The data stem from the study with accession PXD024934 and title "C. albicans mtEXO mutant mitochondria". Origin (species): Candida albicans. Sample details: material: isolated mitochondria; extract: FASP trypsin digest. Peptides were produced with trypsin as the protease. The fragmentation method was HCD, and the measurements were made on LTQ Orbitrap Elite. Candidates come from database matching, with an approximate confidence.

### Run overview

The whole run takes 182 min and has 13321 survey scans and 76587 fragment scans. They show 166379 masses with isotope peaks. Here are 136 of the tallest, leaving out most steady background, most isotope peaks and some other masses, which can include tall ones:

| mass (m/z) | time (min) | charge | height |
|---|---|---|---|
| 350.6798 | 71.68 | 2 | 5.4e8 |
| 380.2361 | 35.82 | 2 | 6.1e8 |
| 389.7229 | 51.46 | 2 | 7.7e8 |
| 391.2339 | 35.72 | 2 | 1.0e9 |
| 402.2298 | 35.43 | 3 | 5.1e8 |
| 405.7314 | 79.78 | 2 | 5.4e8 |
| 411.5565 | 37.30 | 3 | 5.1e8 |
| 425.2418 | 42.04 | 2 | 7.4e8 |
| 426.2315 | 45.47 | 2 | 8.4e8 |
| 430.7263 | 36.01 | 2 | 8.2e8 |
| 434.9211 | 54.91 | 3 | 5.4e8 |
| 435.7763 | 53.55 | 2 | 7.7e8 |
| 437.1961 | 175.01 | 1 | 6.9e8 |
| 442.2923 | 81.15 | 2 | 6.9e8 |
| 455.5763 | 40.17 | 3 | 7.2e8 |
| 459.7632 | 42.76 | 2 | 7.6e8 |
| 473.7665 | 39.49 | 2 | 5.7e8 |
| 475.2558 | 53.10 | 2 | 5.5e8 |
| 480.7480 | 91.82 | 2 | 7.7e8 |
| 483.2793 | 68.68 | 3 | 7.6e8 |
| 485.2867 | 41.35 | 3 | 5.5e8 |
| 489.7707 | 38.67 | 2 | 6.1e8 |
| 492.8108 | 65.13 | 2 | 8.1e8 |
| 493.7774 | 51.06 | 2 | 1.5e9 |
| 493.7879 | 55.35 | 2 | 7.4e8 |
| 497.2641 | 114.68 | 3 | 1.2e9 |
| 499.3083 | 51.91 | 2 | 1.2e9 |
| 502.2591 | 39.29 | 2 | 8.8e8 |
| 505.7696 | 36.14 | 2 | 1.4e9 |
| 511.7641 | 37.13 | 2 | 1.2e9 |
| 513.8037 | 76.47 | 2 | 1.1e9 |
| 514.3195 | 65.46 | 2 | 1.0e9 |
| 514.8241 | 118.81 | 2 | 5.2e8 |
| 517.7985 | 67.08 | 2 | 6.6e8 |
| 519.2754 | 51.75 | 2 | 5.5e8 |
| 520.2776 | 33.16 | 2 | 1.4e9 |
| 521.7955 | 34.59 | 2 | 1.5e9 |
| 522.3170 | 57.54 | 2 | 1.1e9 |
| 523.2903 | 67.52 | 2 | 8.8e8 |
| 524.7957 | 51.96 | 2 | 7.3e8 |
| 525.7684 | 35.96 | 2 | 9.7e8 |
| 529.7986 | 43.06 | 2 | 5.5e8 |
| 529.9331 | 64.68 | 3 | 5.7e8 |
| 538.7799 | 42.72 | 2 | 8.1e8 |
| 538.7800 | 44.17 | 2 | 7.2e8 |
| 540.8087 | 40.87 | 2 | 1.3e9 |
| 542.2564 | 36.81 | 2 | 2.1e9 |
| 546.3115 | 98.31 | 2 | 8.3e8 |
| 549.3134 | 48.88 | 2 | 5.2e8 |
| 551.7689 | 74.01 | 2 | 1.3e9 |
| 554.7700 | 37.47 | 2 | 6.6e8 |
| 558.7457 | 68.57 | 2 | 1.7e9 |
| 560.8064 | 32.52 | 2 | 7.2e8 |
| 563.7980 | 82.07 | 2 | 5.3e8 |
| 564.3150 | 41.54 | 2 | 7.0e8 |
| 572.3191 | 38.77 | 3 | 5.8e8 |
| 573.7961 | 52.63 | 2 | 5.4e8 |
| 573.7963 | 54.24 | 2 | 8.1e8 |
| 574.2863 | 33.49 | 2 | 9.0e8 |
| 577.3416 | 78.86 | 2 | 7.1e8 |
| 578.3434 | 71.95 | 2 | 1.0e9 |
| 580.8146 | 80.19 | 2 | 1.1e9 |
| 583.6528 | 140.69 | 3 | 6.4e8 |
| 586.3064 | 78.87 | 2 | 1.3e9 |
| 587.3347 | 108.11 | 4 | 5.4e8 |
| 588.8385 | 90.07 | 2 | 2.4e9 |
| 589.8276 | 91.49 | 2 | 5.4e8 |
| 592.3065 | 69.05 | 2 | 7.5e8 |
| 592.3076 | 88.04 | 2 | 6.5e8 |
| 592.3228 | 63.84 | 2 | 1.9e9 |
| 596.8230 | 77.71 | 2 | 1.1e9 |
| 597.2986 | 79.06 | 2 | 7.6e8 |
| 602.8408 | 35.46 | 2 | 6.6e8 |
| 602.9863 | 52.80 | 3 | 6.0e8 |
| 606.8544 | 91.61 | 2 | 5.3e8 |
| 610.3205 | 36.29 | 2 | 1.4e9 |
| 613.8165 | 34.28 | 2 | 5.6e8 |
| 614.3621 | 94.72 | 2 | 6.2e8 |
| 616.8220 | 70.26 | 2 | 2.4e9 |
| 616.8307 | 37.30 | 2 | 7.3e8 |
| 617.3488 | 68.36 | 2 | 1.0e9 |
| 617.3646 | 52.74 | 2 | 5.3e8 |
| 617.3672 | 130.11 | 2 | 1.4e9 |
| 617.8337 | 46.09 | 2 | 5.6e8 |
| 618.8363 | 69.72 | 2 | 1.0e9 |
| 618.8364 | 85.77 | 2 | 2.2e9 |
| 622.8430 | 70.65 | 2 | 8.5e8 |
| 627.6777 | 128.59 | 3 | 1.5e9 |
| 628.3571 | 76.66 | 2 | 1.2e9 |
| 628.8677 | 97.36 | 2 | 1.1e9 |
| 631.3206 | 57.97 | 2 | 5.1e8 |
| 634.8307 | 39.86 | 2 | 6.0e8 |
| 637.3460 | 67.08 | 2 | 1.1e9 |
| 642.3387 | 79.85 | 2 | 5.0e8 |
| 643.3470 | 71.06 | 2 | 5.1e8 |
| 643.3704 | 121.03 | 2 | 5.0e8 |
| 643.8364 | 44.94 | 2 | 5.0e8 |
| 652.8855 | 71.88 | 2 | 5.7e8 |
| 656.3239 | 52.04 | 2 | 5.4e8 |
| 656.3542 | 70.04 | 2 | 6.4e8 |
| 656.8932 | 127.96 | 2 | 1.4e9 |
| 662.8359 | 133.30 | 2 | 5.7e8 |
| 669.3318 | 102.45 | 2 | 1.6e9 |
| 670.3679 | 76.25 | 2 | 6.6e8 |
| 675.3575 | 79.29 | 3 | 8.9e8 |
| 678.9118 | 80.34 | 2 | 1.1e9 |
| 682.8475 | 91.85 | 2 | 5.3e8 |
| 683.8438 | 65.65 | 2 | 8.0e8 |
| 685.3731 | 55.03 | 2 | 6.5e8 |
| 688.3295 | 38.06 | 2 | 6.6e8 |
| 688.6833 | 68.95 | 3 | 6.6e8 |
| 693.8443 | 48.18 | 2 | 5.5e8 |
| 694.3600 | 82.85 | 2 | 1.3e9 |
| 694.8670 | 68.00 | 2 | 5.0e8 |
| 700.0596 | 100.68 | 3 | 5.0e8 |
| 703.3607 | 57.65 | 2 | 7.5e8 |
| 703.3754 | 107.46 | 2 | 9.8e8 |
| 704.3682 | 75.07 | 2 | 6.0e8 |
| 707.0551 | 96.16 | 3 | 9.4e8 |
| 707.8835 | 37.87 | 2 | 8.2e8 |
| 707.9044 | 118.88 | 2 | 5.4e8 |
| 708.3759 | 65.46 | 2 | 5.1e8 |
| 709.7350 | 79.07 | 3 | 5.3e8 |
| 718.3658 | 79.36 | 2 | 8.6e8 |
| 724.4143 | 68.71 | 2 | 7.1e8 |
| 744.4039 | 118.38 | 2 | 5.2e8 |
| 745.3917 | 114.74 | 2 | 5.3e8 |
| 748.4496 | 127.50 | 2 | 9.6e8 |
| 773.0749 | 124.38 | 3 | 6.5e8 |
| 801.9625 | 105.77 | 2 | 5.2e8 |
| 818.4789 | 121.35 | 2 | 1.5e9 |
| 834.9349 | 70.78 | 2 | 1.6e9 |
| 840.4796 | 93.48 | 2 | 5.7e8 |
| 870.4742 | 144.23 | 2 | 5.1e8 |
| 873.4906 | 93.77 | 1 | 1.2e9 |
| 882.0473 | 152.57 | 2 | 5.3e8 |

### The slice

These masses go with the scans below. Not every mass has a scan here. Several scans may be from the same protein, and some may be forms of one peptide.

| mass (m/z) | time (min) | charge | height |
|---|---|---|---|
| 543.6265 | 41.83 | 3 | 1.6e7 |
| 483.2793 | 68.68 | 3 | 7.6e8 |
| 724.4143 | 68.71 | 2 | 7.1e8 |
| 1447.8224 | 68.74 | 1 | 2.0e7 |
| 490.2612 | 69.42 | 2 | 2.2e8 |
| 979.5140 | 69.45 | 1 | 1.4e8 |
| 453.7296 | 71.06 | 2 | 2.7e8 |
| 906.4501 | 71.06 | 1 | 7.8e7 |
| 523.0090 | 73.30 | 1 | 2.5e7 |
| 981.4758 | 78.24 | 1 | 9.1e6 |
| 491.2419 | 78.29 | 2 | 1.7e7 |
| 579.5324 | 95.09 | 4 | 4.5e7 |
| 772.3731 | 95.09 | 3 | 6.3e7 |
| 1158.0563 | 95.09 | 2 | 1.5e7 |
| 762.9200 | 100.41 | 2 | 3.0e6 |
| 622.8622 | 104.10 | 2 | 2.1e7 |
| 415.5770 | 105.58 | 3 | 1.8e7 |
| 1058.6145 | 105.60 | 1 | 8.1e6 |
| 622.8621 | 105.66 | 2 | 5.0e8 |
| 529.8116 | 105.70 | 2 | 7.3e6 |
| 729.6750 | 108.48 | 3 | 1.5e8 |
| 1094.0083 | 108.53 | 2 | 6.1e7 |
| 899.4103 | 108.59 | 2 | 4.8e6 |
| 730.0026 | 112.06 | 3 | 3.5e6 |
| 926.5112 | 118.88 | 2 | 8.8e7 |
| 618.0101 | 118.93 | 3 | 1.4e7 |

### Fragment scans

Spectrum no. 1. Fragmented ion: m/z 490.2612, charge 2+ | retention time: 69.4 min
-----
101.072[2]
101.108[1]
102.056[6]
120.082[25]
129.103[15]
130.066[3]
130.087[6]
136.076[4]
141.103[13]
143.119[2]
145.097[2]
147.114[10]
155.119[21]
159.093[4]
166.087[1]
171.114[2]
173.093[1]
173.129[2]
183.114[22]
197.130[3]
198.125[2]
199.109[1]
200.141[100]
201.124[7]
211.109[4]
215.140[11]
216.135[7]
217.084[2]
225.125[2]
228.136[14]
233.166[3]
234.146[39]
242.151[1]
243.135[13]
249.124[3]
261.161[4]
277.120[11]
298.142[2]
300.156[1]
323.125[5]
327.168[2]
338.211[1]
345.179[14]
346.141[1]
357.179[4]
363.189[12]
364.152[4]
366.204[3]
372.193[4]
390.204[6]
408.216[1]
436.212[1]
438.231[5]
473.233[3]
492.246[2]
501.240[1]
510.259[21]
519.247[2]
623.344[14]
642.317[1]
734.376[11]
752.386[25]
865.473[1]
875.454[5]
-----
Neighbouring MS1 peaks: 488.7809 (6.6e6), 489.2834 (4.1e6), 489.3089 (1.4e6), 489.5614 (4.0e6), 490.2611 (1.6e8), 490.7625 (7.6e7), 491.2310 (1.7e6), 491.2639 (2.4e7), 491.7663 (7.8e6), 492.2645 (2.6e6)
Leading candidate: NIEIFESK (secure, 99%)
Protein: ATP synthase subunit d, mitochondrial (ATP7, Q59PV8)
Peak identities: K immonium = 101.108 | E immonium = 102.056 | F immonium = 120.082 | y1-H2O = 129.103 | y1-NH3 = 130.087 | y1 = 147.114 | a2 = 200.141 | b2-NH3 = 211.109 | int IE-CO = 215.140 | y2-H2O = 216.135 | int ES = 217.084 | int IE-H2O = 225.125 | b2 = 228.136 | int IF-CO = 233.166 | y2 = 234.146 | int IE = 243.135 | int FE-CO = 249.124 | int IF = 261.161 | int FE = 277.120 | y3-H2O = 345.179 | int FES-H2O = 346.141 | b3 = 357.179 | y3 = 363.189 | int FES = 364.152 | int EIF-H2O = 372.193 | int EIF = 390.204 | y4-H2O = 492.246 | y4 = 510.259 | int EIFE = 519.247 | y5 = 623.344 | y6-H2O = 734.376 | y6 = 752.386 | y7 = 865.473

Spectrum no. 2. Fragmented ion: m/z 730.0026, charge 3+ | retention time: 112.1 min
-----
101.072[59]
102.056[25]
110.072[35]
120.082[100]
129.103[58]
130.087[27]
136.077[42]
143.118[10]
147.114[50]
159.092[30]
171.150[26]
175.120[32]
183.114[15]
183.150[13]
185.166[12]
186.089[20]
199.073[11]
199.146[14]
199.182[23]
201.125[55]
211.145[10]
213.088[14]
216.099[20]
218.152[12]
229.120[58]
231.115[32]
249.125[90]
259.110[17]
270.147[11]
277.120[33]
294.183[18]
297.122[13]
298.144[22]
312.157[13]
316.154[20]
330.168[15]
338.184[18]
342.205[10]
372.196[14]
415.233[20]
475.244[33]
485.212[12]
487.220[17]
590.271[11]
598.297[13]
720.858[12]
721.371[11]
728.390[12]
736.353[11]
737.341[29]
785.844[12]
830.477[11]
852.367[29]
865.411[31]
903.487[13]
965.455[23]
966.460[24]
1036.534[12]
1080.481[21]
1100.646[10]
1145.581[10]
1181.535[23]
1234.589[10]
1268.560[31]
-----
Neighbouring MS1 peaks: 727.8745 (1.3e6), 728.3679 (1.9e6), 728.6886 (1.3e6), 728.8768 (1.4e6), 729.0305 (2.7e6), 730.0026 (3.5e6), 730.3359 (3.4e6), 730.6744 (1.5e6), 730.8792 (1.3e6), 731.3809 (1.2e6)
Leading candidate: EFIDLSSQSTDIDFN(+0.98)HYR (secure, 99%)
Protein: ATP synthase subunit d, mitochondrial (ATP7, Q59PV8)
Peak identities: Q immonium = 101.072 | a1 = 102.056 | H immonium = 110.072 | F immonium = 120.082 | Y immonium = 136.077 | y1 = 175.120 | int LS-H2O = 183.114 | int LS = 201.125 | int SQ = 216.099 | int ID = 229.120 | a2 = 249.125 | b2-H2O = 259.110 | b2 = 277.120 | int DLS-H2O = 298.144 | int TDI-H2O = 312.157 | int DLS = 316.154 | int TDI = 330.168 | y2 = 338.184 | int IDL = 342.205 | b3-H2O = 372.196 | y3 = 475.244 | b4-H2O = 487.220 | y4 = 590.271 | y5 = 737.341 | y13(2+) = 785.844 | y6 = 852.367 | y7 = 965.455 | y7 13C = 966.460 | y8 = 1080.481 | y9 = 1181.535 | y10 = 1268.560

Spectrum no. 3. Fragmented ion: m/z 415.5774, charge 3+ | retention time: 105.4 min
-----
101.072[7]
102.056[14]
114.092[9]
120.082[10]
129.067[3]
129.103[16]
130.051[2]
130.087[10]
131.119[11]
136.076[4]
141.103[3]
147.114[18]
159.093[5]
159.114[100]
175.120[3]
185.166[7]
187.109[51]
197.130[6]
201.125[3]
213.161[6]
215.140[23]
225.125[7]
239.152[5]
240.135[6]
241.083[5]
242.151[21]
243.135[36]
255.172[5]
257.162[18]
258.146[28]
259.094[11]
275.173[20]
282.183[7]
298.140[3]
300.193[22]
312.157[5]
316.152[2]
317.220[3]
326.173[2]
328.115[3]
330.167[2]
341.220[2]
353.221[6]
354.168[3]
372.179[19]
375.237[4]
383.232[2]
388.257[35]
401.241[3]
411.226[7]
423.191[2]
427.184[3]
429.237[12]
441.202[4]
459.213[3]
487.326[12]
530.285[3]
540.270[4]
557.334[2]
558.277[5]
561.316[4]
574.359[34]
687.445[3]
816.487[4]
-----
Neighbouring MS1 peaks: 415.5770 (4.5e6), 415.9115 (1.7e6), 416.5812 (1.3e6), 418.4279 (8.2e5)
Leading candidate: SVLEEISVLQK (secure, 99%)
Protein: ATP synthase subunit d, mitochondrial (ATP7, Q59PV8)
Peak identities: Q immonium = 101.072 | E immonium = 102.056 | y1-H2O = 129.103 | y1-NH3 = 130.087 | y1 = 147.114 | a2 = 159.114 | int VL-CO = 185.166 | b2 = 187.109 | int IS = 201.125 | int VL = 213.161 | int LE-CO = 215.140 | int LE-H2O = 225.125 | int EE-H2O = 241.083 | int LQ = 242.151 | int LE = 243.135 | y2-H2O = 257.162 | y2-NH3 = 258.146 | int EE = 259.094 | y2 = 275.173 | b3-H2O = 282.183 | b3 = 300.193 | int EIS-H2O = 312.157 | int EIS = 330.167 | int VLQ = 341.220 | int LEE-H2O = 354.168 | int LEE = 372.179 | y3 = 388.257 | a4 = 401.241 | b4-H2O = 411.226 | b4 = 429.237 | int EEIS = 459.213 | y4 = 487.326 | a5 = 530.285 | b5-H2O = 540.270 | y5-NH3 = 557.334 | b5 = 558.277 | y5 = 574.359 | y6 = 687.445 | y7 = 816.487

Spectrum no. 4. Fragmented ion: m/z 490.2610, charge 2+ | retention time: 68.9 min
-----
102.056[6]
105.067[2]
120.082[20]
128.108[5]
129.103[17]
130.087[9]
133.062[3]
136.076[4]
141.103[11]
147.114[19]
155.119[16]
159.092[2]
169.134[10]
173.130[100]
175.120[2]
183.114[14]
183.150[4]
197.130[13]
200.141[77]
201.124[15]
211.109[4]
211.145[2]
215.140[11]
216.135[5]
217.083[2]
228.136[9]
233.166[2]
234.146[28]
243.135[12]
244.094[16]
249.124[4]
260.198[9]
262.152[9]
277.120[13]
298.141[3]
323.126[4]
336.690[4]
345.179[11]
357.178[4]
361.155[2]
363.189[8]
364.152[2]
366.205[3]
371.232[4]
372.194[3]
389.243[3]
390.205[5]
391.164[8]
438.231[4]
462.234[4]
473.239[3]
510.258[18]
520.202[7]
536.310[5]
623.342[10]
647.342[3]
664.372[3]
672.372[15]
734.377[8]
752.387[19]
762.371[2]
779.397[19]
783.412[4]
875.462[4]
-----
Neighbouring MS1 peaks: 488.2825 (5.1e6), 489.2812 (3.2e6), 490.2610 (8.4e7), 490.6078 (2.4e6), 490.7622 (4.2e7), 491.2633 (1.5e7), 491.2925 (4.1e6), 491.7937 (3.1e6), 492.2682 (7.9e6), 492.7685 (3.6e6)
The same precursor as scan 1. Recurring here: that scan's b2, b3, y1, y2, y3, y4, y5 and y6.
Leading candidate: NIEIFESK (secure, 99%)
Protein: ATP synthase subunit d, mitochondrial (ATP7, Q59PV8)
Peak identities: E immonium = 102.056 | F immonium = 120.082 | y1-H2O = 129.103 | y1-NH3 = 130.087 | y1 = 147.114 | a2 = 200.141 | b2-NH3 = 211.109 | y2-H2O = 216.135 | b2 = 228.136 | y2 = 234.146 | y3-H2O = 345.179 | b3 = 357.178 | y3 = 363.189 | int FES = 364.152 | int EIF-H2O = 372.194 | int EIF = 390.205 | y4 = 510.258 | y5 = 623.342 | y6-H2O = 734.377 | y6 = 752.387

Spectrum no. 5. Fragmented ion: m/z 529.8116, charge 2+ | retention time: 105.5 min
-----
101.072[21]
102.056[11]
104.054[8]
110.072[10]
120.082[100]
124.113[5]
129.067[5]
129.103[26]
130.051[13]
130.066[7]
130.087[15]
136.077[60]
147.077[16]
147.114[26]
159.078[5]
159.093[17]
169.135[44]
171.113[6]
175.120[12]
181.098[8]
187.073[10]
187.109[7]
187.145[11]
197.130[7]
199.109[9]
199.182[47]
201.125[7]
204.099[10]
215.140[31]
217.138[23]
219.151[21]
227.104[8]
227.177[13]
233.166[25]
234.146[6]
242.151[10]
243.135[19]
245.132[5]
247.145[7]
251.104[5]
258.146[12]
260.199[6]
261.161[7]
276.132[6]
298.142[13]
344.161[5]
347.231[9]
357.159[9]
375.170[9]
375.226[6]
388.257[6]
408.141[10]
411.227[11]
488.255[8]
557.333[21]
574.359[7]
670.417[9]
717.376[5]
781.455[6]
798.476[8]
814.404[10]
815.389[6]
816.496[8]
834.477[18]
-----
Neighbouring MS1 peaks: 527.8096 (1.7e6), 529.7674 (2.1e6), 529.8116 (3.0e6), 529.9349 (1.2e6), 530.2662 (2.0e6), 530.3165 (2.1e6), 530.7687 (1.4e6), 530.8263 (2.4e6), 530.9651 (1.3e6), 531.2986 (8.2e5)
Compared with scan 3, the neutral mass is about 186.10 Da lighter. The peaks in common include that scan's y1, y3 and y5. Moved by the same mass: that scan's b4 to 243.135 (b2 here).
Leading candidate: LEEISVLQK (secure, 98%)
Protein: ATP synthase subunit d, mitochondrial (ATP7, Q59PV8)
Peak identities: Q immonium = 101.072 | E immonium = 102.056 | y1-H2O = 129.103 | y1-NH3 = 130.087 | y1 = 147.114 | a2 = 215.140 | b2 = 243.135 | y2-NH3 = 258.146 | y3 = 388.257 | y5-NH3 = 557.333 | y5 = 574.359 | y6-NH3 = 670.417 | y7-H2O = 798.476

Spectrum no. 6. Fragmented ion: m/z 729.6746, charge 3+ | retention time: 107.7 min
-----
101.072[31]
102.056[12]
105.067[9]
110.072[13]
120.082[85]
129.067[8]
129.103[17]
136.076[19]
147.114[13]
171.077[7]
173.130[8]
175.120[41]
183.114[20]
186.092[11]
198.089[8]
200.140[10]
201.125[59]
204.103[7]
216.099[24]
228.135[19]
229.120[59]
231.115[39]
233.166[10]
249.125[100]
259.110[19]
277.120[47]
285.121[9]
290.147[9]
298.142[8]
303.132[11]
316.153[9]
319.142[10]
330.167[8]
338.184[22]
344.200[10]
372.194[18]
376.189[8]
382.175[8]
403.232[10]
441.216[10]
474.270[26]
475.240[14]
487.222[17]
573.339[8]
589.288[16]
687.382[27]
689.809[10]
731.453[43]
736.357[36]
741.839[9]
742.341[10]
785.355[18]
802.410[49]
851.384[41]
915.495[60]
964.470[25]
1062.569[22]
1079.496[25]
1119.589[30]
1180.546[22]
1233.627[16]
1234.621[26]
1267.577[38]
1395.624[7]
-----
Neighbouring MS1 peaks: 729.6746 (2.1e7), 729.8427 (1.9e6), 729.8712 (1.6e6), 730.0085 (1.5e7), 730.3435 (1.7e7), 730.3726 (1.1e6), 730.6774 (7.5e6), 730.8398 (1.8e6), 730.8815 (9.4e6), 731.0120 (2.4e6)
Relative to scan 2, this peptide measures about 0.98 Da lighter. Recurring here: scan 2's b2, y1, y2 and y3. Shifted by that mass: that scan's y4 to 589.288, y5 to 736.357, y6 to 851.384, y7 to 964.470, y8 to 1079.496.
Leading candidate: EFIDLSSQSTDIDFNHYR (secure, 99%)
Protein: ATP synthase subunit d, mitochondrial (ATP7, Q59PV8)
Peak identities: Q immonium = 101.072 | a1 = 102.056 | H immonium = 110.072 | F immonium = 120.082 | Y immonium = 136.076 | int LS-CO = 173.130 | y1 = 175.120 | int LS-H2O = 183.114 | int SQ-H2O = 198.089 | int LS = 201.125 | int SQ = 216.099 | int ID = 229.120 | a2 = 249.125 | b2-H2O = 259.110 | b2 = 277.120 | int SSQ-H2O = 285.121 | int DLS-H2O = 298.142 | int SSQ = 303.132 | int DLS = 316.153 | int TDI = 330.167 | y2 = 338.184 | b3-H2O = 372.194 | int FID = 376.189 | y3 = 475.240 | b4-H2O = 487.222 | y4 = 589.288 | y11-NH3(2+) = 689.809 | y5 = 736.357 | y12(2+) = 741.839 | y12(2+) 13C = 742.341 | y13(2+) = 785.355 | y6 = 851.384 | y7 = 964.470 | y8 = 1079.496 | y9 = 1180.546 | y10 = 1267.577

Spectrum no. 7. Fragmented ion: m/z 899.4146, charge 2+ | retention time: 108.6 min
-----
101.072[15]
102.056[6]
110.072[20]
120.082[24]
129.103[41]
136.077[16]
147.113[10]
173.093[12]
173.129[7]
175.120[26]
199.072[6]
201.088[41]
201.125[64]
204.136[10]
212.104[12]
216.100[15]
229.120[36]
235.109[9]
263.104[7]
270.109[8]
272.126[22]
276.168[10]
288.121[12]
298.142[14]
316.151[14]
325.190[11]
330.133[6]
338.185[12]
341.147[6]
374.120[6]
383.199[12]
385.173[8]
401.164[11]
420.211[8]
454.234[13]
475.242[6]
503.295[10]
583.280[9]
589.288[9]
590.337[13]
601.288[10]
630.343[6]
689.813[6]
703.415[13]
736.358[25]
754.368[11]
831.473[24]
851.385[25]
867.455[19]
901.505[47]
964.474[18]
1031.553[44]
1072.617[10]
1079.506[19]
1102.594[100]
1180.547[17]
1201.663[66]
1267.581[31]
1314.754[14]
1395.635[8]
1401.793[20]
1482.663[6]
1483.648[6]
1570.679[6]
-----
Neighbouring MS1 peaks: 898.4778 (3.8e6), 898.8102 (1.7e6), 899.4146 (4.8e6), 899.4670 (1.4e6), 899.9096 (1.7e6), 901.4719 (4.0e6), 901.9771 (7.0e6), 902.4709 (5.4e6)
Against scan 6, this peptide measures about 389.19 Da lighter. Recurring here: that scan's y3, y4, y5, y6, y7, y8, y9 and y10.
Leading candidate: DLSSQSTDIDFNHYR (secure, 99%)
Protein: ATP synthase subunit d, mitochondrial (ATP7, Q59PV8)
Peak identities: Q immonium = 101.072 | H immonium = 110.072 | F immonium = 120.082 | Y immonium = 136.077 | y1 = 175.120 | a2 = 201.125 | b2 = 229.120 | b3-H2O = 298.142 | b3 = 316.151 | y2 = 338.185 | b4-H2O = 385.173 | y3 = 475.242 | y4 = 589.288 | y11-NH3(2+) = 689.813 | y5 = 736.358 | y6 = 851.385 | y7 = 964.474 | y8 = 1079.506 | y9 = 1180.547 | y10 = 1267.581 | y11 = 1395.635 | y12 = 1482.663

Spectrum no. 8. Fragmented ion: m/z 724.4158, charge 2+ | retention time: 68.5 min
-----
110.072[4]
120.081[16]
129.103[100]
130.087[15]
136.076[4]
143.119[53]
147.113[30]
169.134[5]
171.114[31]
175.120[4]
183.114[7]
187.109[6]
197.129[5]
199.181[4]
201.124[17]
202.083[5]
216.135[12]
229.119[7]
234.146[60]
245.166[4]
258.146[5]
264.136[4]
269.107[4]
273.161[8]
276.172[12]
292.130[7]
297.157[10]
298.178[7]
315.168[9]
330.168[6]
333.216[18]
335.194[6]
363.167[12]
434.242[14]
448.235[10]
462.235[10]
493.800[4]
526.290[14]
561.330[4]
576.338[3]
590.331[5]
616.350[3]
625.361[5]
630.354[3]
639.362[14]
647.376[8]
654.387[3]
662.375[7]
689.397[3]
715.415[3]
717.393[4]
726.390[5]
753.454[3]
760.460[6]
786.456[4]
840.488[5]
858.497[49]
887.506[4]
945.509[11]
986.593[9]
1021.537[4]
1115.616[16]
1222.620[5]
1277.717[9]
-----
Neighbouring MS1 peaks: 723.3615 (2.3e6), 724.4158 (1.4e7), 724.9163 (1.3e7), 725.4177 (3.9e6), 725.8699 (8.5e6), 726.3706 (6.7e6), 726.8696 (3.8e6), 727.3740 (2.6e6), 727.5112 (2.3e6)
Leading candidate: AVSGFKPVTIDVSK (secure, 99%)
Protein: ATP synthase subunit d, mitochondrial (ATP7, Q59PV8)
Peak identities: F immonium = 120.081 | y1-H2O = 129.103 | y1-NH3 = 130.087 | a2 = 143.119 | y1 = 147.113 | int PV-CO = 169.134 | b2 = 171.114 | int VT-H2O = 183.114 | int VS = 187.109 | int PV = 197.129 | int VT = 201.124 | y2-H2O = 216.135 | int ID = 229.119 | y2 = 234.146 | b3 = 258.146 | int FK = 276.172 | int SGF = 292.130 | b4-H2O = 297.157 | int PVT = 298.178 | b4 = 315.168 | int TID = 330.168 | y3 = 333.216 | b7-H2O(2+) = 335.194 | a5 = 434.242 | b5 = 462.235 | y9(2+) = 493.800 | int PVTID = 526.290 | y5 = 561.330 | b6 = 590.331 | int PVTIDV = 625.361 | y12-H2O(2+) = 630.354 | y12(2+) = 639.362 | y6 = 662.375 | precursor-H2O(2+) = 715.415 | b8 = 786.456 | y8-H2O = 840.488 | y8 = 858.497 | b9 = 887.506 | y9 = 986.593 | b11 = 1115.616 | y12 = 1277.717

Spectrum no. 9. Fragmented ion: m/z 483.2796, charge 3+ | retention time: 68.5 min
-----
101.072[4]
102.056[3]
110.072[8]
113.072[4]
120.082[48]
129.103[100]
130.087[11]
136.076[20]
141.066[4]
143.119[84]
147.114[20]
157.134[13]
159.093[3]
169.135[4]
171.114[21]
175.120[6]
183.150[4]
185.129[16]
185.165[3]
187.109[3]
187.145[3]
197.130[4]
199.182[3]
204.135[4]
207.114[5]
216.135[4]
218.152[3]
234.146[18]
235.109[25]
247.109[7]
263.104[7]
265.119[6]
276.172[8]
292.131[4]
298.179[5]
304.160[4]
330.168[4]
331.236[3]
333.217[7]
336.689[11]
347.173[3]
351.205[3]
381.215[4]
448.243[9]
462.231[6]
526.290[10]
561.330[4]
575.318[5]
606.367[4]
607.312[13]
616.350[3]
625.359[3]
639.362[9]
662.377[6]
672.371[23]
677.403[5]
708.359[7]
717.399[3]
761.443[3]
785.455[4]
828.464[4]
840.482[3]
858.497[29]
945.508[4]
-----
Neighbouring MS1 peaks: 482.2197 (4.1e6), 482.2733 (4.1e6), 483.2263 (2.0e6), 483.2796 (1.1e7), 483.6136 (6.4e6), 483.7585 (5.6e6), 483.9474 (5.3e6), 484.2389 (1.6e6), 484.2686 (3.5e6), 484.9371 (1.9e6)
The same neutral mass as scan 8, at another charge and at about the same time. The peaks in common include scan 8's b2, y1, y2, y3, y5, y6, y8 and y12(2+).
Leading candidate: AVSGFKPVTIDVSK (secure, 99%)
Protein: ATP synthase subunit d, mitochondrial (ATP7, Q59PV8)
Peak identities: F immonium = 120.082 | y1-H2O = 129.103 | y1-NH3 = 130.087 | a2 = 143.119 | y1 = 147.114 | int PV-CO = 169.135 | b2 = 171.114 | int VS = 187.109 | int PV = 197.130 | y2-H2O = 216.135 | y2 = 234.146 | int FK = 276.172 | int SGF = 292.131 | int PVT = 298.179 | int TID = 330.168 | y3 = 333.217 | y4 = 448.243 | int PVTID = 526.290 | y5 = 561.330 | int PVTIDV = 625.359 | y12(2+) = 639.362 | y6 = 662.377 | y7 = 761.443 | y8-H2O = 840.482 | y8 = 858.497

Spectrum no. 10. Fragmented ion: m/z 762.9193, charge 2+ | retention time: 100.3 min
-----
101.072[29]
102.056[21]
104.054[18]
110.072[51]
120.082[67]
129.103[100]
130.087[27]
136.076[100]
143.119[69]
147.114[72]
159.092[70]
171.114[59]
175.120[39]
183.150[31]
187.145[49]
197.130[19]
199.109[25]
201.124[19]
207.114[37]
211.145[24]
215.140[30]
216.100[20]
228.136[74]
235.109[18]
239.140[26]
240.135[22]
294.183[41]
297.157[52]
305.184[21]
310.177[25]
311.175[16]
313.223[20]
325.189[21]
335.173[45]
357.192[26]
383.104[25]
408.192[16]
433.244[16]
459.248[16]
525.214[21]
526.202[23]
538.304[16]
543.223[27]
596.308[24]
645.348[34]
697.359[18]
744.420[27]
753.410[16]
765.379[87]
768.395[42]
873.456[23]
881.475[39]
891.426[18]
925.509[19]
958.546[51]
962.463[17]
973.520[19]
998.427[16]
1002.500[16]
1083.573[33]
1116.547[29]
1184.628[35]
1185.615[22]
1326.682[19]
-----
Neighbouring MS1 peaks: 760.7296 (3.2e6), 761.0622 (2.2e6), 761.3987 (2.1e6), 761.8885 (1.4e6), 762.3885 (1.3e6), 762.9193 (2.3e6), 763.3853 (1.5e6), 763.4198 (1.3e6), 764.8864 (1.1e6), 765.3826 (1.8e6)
Leading candidate: GLGLTGTTASSLTAFK (secure, 99%)
Protein: ATP synthase subunit d, mitochondrial (ATP7, Q59PV8)
Peak identities: F immonium = 120.082 | y1-H2O = 129.103 | y1-NH3 = 130.087 | a2 = 143.119 | y1 = 147.114 | b2 = 171.114 | b3 = 228.136 | y2 = 294.183 | int LTAF = 433.244 | y9 = 925.509 | y11 = 1083.573 | y12 = 1184.628

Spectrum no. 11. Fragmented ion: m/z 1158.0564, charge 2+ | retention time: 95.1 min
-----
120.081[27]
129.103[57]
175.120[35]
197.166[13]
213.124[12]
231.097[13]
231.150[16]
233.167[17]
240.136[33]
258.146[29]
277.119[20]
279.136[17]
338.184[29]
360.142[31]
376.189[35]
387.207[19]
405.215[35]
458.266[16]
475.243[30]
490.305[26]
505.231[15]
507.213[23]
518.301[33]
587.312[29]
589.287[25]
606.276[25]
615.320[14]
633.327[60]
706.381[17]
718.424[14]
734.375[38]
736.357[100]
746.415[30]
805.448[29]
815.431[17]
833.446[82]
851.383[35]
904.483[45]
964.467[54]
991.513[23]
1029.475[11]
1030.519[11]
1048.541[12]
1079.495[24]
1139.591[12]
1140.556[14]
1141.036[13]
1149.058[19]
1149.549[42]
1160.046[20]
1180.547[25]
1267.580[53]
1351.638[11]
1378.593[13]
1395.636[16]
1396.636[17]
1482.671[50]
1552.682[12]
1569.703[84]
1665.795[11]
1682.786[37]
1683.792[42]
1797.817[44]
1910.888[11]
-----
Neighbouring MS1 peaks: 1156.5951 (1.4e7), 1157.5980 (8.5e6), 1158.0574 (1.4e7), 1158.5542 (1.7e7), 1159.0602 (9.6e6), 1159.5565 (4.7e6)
Compared with scan 6, this peptide measures about 128.10 Da heavier. Shared peaks include that scan's y3, y4, y5, y6, y7, y8, y9 and y10. Shifted by that mass: that scan's b2 to 405.215 (b3 here).
Leading candidate: KEFIDLSSQSTDIDFNHYR (secure, 99%)
Protein: ATP synthase subunit d, mitochondrial (ATP7, Q59PV8)
Peak identities: F immonium = 120.081 | y1 = 175.120 | b2-H2O = 240.136 | b2 = 258.146 | int EF = 277.119 | y2 = 338.184 | int FID = 376.189 | b3-H2O = 387.207 | b3 = 405.215 | y3 = 475.243 | a4 = 490.305 | int EFID = 505.231 | b4 = 518.301 | y4 = 589.287 | b5-H2O = 615.320 | b5 = 633.327 | y5 = 736.357 | b6 = 746.415 | a7 = 805.448 | b7-H2O = 815.431 | b7 = 833.446 | y6 = 851.383 | y7 = 964.467 | b9-H2O = 1030.519 | b9 = 1048.541 | y8 = 1079.495 | precursor-H2O(2+) = 1149.058 | precursor-NH3(2+) = 1149.549 | y9 = 1180.547 | y10 = 1267.580 | b12 = 1351.638 | y11 = 1395.636 | y11 13C = 1396.636 | y12 = 1482.671 | y13-NH3 = 1552.682 | y13 = 1569.703 | y14 = 1682.786 | y14 13C = 1683.792 | y15 = 1797.817 | y16 = 1910.888

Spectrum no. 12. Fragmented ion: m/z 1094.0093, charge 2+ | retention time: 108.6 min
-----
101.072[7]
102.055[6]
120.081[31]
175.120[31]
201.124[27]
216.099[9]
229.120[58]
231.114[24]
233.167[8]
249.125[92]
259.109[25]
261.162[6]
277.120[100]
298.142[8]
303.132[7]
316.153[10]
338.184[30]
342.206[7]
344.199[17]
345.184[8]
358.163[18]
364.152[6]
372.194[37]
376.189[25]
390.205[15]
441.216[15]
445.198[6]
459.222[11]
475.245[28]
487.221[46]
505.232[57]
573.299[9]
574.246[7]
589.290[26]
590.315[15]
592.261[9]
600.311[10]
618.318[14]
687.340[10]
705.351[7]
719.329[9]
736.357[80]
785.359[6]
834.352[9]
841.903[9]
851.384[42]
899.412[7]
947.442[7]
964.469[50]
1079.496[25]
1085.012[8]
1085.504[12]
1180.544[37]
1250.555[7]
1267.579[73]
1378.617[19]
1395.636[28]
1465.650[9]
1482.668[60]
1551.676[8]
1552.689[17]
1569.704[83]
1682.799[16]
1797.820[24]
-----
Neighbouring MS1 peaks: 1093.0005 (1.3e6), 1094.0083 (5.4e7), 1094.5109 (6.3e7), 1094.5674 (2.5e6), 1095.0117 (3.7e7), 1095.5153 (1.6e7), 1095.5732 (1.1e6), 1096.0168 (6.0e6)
Same neutral mass as scan 6, in a different charge state. Recurring here: that scan's y4, y5, y6, y7, y8, y9, y10 and y13(2+).
Leading candidate: EFIDLSSQSTDIDFNHYR (secure, 99%)
Protein: ATP synthase subunit d, mitochondrial (ATP7, Q59PV8)
Peak identities: Q immonium = 101.072 | a1 = 102.055 | F immonium = 120.081 | y1 = 175.120 | int LS = 201.124 | int SQ = 216.099 | int ID = 229.120 | int FI-CO = 233.167 | a2 = 249.125 | b2-H2O = 259.109 | int FI = 261.162 | b2 = 277.120 | int DLS-H2O = 298.142 | int SSQ = 303.132 | int DLS = 316.153 | y2 = 338.184 | int IDL = 342.206 | b3-H2O = 372.194 | int FID = 376.189 | b3 = 390.205 | int TDID = 445.198 | y3 = 475.245 | b4-H2O = 487.221 | b4 = 505.232 | y4 = 589.290 | b5-H2O = 600.311 | b5 = 618.318 | b6-H2O = 687.340 | b6 = 705.351 | y5-NH3 = 719.329 | y5 = 736.357 | y13(2+) = 785.359 | y6-NH3 = 834.352 | y14(2+) = 841.903 | y6 = 851.384 | y15(2+) = 899.412 | y7-NH3 = 947.442 | y7 = 964.469 | y8 = 1079.496 | precursor-H2O(2+) = 1085.012 | precursor-NH3(2+) = 1085.504 | y9 = 1180.544 | y10-NH3 = 1250.555 | y10 = 1267.579 | y11-NH3 = 1378.617 | y11 = 1395.636 | y12-NH3 = 1465.650 | y12 = 1482.668 | y13-NH3 = 1552.689 | y13 = 1569.704 | y14 = 1682.799 | y15 = 1797.820

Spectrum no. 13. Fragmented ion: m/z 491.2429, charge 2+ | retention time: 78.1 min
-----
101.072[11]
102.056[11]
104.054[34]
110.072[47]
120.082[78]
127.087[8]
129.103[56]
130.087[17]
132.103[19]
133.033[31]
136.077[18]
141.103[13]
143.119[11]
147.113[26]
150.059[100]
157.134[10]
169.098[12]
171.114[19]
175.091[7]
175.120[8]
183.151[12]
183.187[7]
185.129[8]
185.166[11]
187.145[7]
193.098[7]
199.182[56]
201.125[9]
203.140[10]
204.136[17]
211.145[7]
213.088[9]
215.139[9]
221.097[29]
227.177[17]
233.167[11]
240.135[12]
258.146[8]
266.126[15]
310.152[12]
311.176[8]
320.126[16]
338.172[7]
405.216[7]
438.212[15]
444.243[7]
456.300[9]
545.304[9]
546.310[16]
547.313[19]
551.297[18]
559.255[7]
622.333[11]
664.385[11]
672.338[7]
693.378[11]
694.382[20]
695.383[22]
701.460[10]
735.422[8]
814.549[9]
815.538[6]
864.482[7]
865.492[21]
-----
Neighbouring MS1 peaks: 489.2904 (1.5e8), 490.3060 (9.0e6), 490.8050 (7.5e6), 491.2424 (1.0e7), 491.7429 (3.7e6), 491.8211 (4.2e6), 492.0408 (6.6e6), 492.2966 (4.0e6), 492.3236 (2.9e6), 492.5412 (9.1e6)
Leading candidate: EKFGDLAAM (probable, 95%)
Protein: ATP synthase subunit d, mitochondrial (ATP7, Q59PV8)
Peak identities: a1 = 102.056 | M immonium = 104.054 | F immonium = 120.082 | y1 = 150.059 | y2 = 221.097 | b2-H2O = 240.135 | b2 = 258.146 | int FGD = 320.126 | b3 = 405.216 | b5-H2O = 559.255 | b6-H2O = 672.338

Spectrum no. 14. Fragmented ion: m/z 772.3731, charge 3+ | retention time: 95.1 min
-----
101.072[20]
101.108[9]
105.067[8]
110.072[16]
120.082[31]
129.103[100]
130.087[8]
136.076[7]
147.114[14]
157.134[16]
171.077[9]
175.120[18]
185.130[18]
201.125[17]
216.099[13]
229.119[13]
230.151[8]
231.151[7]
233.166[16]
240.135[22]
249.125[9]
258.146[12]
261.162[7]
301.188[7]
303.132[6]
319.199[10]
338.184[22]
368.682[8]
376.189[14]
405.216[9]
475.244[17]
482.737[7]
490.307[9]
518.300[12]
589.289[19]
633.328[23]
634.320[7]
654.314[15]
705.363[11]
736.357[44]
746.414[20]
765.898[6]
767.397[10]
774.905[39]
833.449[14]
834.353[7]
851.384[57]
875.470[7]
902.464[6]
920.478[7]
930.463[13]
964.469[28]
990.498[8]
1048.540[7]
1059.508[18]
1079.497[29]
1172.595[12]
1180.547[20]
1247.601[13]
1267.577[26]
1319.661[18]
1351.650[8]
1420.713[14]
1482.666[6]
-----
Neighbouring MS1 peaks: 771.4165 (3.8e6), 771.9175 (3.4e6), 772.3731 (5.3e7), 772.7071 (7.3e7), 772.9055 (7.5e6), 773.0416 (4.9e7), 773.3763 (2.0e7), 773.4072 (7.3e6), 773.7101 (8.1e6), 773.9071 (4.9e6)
The same neutral mass as scan 11, in a different charge state and at about the same time. The peaks in common include that scan's y4, y5, y6, y7, y8, y9, y10 and y12.
Leading candidate: KEFIDLSSQSTDIDFNHYR (secure, 99%)
Protein: ATP synthase subunit d, mitochondrial (ATP7, Q59PV8)
Peak identities: Q immonium = 101.072 | a1 = 101.108 | H immonium = 110.072 | F immonium = 120.082 | Y immonium = 136.076 | y1 = 175.120 | int LS = 201.125 | int SQ = 216.099 | int ID = 229.119 | a2 = 230.151 | int FI-CO = 233.166 | b2-H2O = 240.135 | b2 = 258.146 | int FI = 261.162 | int SSQ = 303.132 | y2 = 338.184 | y5(2+) = 368.682 | int FID = 376.189 | b3 = 405.216 | y3 = 475.244 | y7(2+) = 482.737 | a4 = 490.307 | b4 = 518.300 | y4 = 589.289 | b5 = 633.328 | y5 = 736.357 | b6 = 746.414 | b7 = 833.449 | y6-NH3 = 834.353 | y6 = 851.384 | b8-H2O = 902.464 | b8 = 920.478 | y7 = 964.469 | b9 = 1048.540 | y8 = 1079.497 | y9 = 1180.547 | y10 = 1267.577 | b12 = 1351.650 | y12 = 1482.666
Looks chimeric with: AIIGAEDGLGVEC(+57.02)LK/2 at m/z 772.91, with y1 = 147.114 | b2 = 185.130 | y6 = 705.363 | y8 = 875.470 | y9 = 990.498 | y12 = 1247.601

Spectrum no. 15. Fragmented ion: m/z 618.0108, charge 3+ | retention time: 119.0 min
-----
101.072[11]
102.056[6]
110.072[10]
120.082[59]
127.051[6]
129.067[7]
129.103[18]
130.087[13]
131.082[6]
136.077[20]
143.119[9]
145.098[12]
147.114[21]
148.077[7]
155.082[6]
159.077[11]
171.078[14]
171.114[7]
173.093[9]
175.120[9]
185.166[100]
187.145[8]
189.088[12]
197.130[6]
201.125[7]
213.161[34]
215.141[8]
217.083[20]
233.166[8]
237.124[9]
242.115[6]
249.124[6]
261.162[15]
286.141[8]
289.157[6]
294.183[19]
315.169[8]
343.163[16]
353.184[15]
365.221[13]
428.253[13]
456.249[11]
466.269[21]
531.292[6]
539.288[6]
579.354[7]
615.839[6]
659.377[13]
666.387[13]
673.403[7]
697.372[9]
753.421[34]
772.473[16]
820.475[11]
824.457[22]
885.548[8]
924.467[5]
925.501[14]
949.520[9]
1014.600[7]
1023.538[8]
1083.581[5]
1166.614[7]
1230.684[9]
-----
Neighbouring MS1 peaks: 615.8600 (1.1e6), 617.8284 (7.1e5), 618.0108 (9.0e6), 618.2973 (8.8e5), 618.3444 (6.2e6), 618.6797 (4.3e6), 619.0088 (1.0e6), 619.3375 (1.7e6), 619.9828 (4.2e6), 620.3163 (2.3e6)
Relative to scan 10, this peptide measures about 327.19 Da heavier. The peaks in common include that scan's y1, y2, y9 and y11.
Leading candidate: LVN(+0.98)GLGLTGTTASSLTAFK (probable, 90%)
Protein: ATP synthase subunit d, mitochondrial (ATP7, Q59PV8)
Peak identities: F immonium = 120.082 | y1-H2O = 129.103 | y1-NH3 = 130.087 | int TG-CO = 131.082 | int GL-CO = 143.119 | int TA-CO = 145.098 | y1 = 147.114 | int TA-H2O = 155.082 | int TG = 159.077 | int GL = 171.114 | int TA = 173.093 | a2 = 185.166 | int LT-CO = 187.145 | int LT-H2O = 197.130 | int SL = 201.125 | b2 = 213.161 | int LT = 215.141 | int N(+0.98)GL = 286.141 | y2 = 294.183 | int N(+0.98)GLG = 343.163 | y3 = 365.221 | y4 = 466.269 | y5 = 579.354 | y6 = 666.387 | y7 = 753.421 | y8 = 824.457 | y9 = 925.501 | y11 = 1083.581 | y12-H2O = 1166.614

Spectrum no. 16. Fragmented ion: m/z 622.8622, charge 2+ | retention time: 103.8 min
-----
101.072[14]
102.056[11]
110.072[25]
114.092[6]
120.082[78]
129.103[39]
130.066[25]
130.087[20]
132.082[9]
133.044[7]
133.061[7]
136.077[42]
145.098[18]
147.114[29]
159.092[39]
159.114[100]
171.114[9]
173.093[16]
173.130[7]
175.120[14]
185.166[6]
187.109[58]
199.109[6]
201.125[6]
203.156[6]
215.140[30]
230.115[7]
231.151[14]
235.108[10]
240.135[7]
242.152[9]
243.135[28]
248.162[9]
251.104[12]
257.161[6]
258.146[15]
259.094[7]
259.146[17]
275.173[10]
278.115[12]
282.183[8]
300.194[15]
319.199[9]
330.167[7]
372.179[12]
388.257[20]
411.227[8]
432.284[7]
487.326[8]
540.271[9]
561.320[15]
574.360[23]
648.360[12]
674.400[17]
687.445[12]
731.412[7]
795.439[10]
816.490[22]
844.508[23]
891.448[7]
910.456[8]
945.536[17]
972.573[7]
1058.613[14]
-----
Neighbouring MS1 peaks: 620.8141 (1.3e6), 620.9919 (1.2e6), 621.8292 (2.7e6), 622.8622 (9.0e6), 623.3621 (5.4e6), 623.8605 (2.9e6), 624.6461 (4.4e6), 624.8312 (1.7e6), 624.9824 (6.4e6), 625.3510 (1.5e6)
Same neutral mass as scan 3, at another charge, but 2 min earlier. Shared peaks include that scan's b3, y1, y2, y3, y4, y5, y6 and y7.
Leading candidate: SVLEEISVLQK (secure, 99%)
Protein: ATP synthase subunit d, mitochondrial (ATP7, Q59PV8)
Peak identities: Q immonium = 101.072 | E immonium = 102.056 | y1-H2O = 129.103 | y1-NH3 = 130.087 | y1 = 147.114 | a2 = 159.114 | b2 = 187.109 | y2-H2O = 257.161 | y2-NH3 = 258.146 | y2 = 275.173 | b3-H2O = 282.183 | b3 = 300.194 | int EIS = 330.167 | int LEE = 372.179 | y3 = 388.257 | b4-H2O = 411.227 | y4 = 487.326 | b5-H2O = 540.271 | y5 = 574.360 | y6 = 687.445 | y7 = 816.490 | y8 = 945.536 | y9 = 1058.613

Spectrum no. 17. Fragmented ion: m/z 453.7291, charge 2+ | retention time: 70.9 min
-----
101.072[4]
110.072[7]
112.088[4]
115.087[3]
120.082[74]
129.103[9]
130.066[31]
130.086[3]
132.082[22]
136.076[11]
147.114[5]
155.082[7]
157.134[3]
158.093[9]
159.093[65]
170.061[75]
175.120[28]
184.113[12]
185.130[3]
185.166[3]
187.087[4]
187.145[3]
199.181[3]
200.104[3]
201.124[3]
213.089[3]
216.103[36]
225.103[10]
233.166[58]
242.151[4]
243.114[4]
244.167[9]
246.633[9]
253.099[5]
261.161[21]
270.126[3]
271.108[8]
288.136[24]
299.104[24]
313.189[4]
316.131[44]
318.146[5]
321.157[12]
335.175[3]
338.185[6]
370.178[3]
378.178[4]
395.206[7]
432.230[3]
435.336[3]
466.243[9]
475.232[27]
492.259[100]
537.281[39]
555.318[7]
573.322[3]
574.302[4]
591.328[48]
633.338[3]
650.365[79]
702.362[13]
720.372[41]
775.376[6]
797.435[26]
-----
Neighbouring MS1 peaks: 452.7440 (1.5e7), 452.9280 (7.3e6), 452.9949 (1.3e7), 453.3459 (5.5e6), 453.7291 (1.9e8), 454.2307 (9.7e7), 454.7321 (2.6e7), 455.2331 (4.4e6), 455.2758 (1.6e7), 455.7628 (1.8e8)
Leading candidate: WEVPGYR (secure, 99%)
Protein: ATP synthase subunit d, mitochondrial (ATP7, Q59PV8)
Peak identities: R-NH3 immonium = 112.088 | Y immonium = 136.076 | int PG = 155.082 | y1-NH3 = 158.093 | W immonium = 159.093 | y1 = 175.120 | y4(2+) = 246.633 | a2 = 288.136 | b2 = 316.131 | int PGY = 318.146 | y2-NH3 = 321.157 | y2 = 338.185 | y3-NH3 = 378.178 | y3 = 395.206 | y4-NH3 = 475.232 | y4 = 492.259 | y5-NH3 = 574.302 | y5 = 591.328 | y6-H2O = 702.362 | y6 = 720.372

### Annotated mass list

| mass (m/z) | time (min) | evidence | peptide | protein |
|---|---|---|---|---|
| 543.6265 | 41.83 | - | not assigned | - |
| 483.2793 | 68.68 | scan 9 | AVSGFKPVTIDVSK | ATP7 |
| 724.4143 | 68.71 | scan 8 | AVSGFKPVTIDVSK | ATP7 |
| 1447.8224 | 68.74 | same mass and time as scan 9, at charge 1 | AVSGFKPVTIDVSK | ATP7 |
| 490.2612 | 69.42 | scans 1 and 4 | NIEIFESK | ATP7 |
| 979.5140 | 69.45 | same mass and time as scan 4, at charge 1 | NIEIFESK | ATP7 |
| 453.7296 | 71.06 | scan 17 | WEVPGYR | ATP7 |
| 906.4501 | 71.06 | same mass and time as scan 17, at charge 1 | WEVPGYR | ATP7 |
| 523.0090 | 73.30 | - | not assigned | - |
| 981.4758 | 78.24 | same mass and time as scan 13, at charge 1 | EKFGDLAAM | ATP7 |
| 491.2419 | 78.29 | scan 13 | EKFGDLAAM | ATP7 |
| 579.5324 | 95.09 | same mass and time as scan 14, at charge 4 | KEFIDLSSQSTDIDFNHYR | ATP7 |
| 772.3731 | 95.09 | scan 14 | KEFIDLSSQSTDIDFNHYR | ATP7 |
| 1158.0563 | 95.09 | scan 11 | KEFIDLSSQSTDIDFNHYR | ATP7 |
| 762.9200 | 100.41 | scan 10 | GLGLTGTTASSLTAFK | ATP7 |
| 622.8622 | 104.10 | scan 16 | SVLEEISVLQK | ATP7 |
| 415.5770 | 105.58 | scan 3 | SVLEEISVLQK | ATP7 |
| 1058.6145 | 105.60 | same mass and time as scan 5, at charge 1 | LEEISVLQK | ATP7 |
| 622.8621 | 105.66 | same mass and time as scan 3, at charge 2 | SVLEEISVLQK | ATP7 |
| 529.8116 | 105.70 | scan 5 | LEEISVLQK | ATP7 |
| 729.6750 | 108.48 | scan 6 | EFIDLSSQSTDIDFNHYR | ATP7 |
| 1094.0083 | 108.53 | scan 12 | EFIDLSSQSTDIDFNHYR | ATP7 |
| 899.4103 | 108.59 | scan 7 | DLSSQSTDIDFNHYR | ATP7 |
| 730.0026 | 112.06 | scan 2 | EFIDLSSQSTDIDFN(+0.98)HYR | ATP7 |
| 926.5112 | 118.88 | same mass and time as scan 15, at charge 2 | LVN(+0.98)GLGLTGTTASSLTAFK | ATP7 |
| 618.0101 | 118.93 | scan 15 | LVN(+0.98)GLGLTGTTASSLTAFK | ATP7 |

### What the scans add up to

- Scans 1, 2, 3, 4, 5, 6, 7, 8, 9, 10, 11, 12, 13, 14, 15, 16 and 17: 11 peptides of ATP synthase subunit d, mitochondrial (ATP7, Q59PV8). These scans cover residues 17-35, 43-61, 76-89, 93-100, 111-121 and 159-174 of its 174 residues.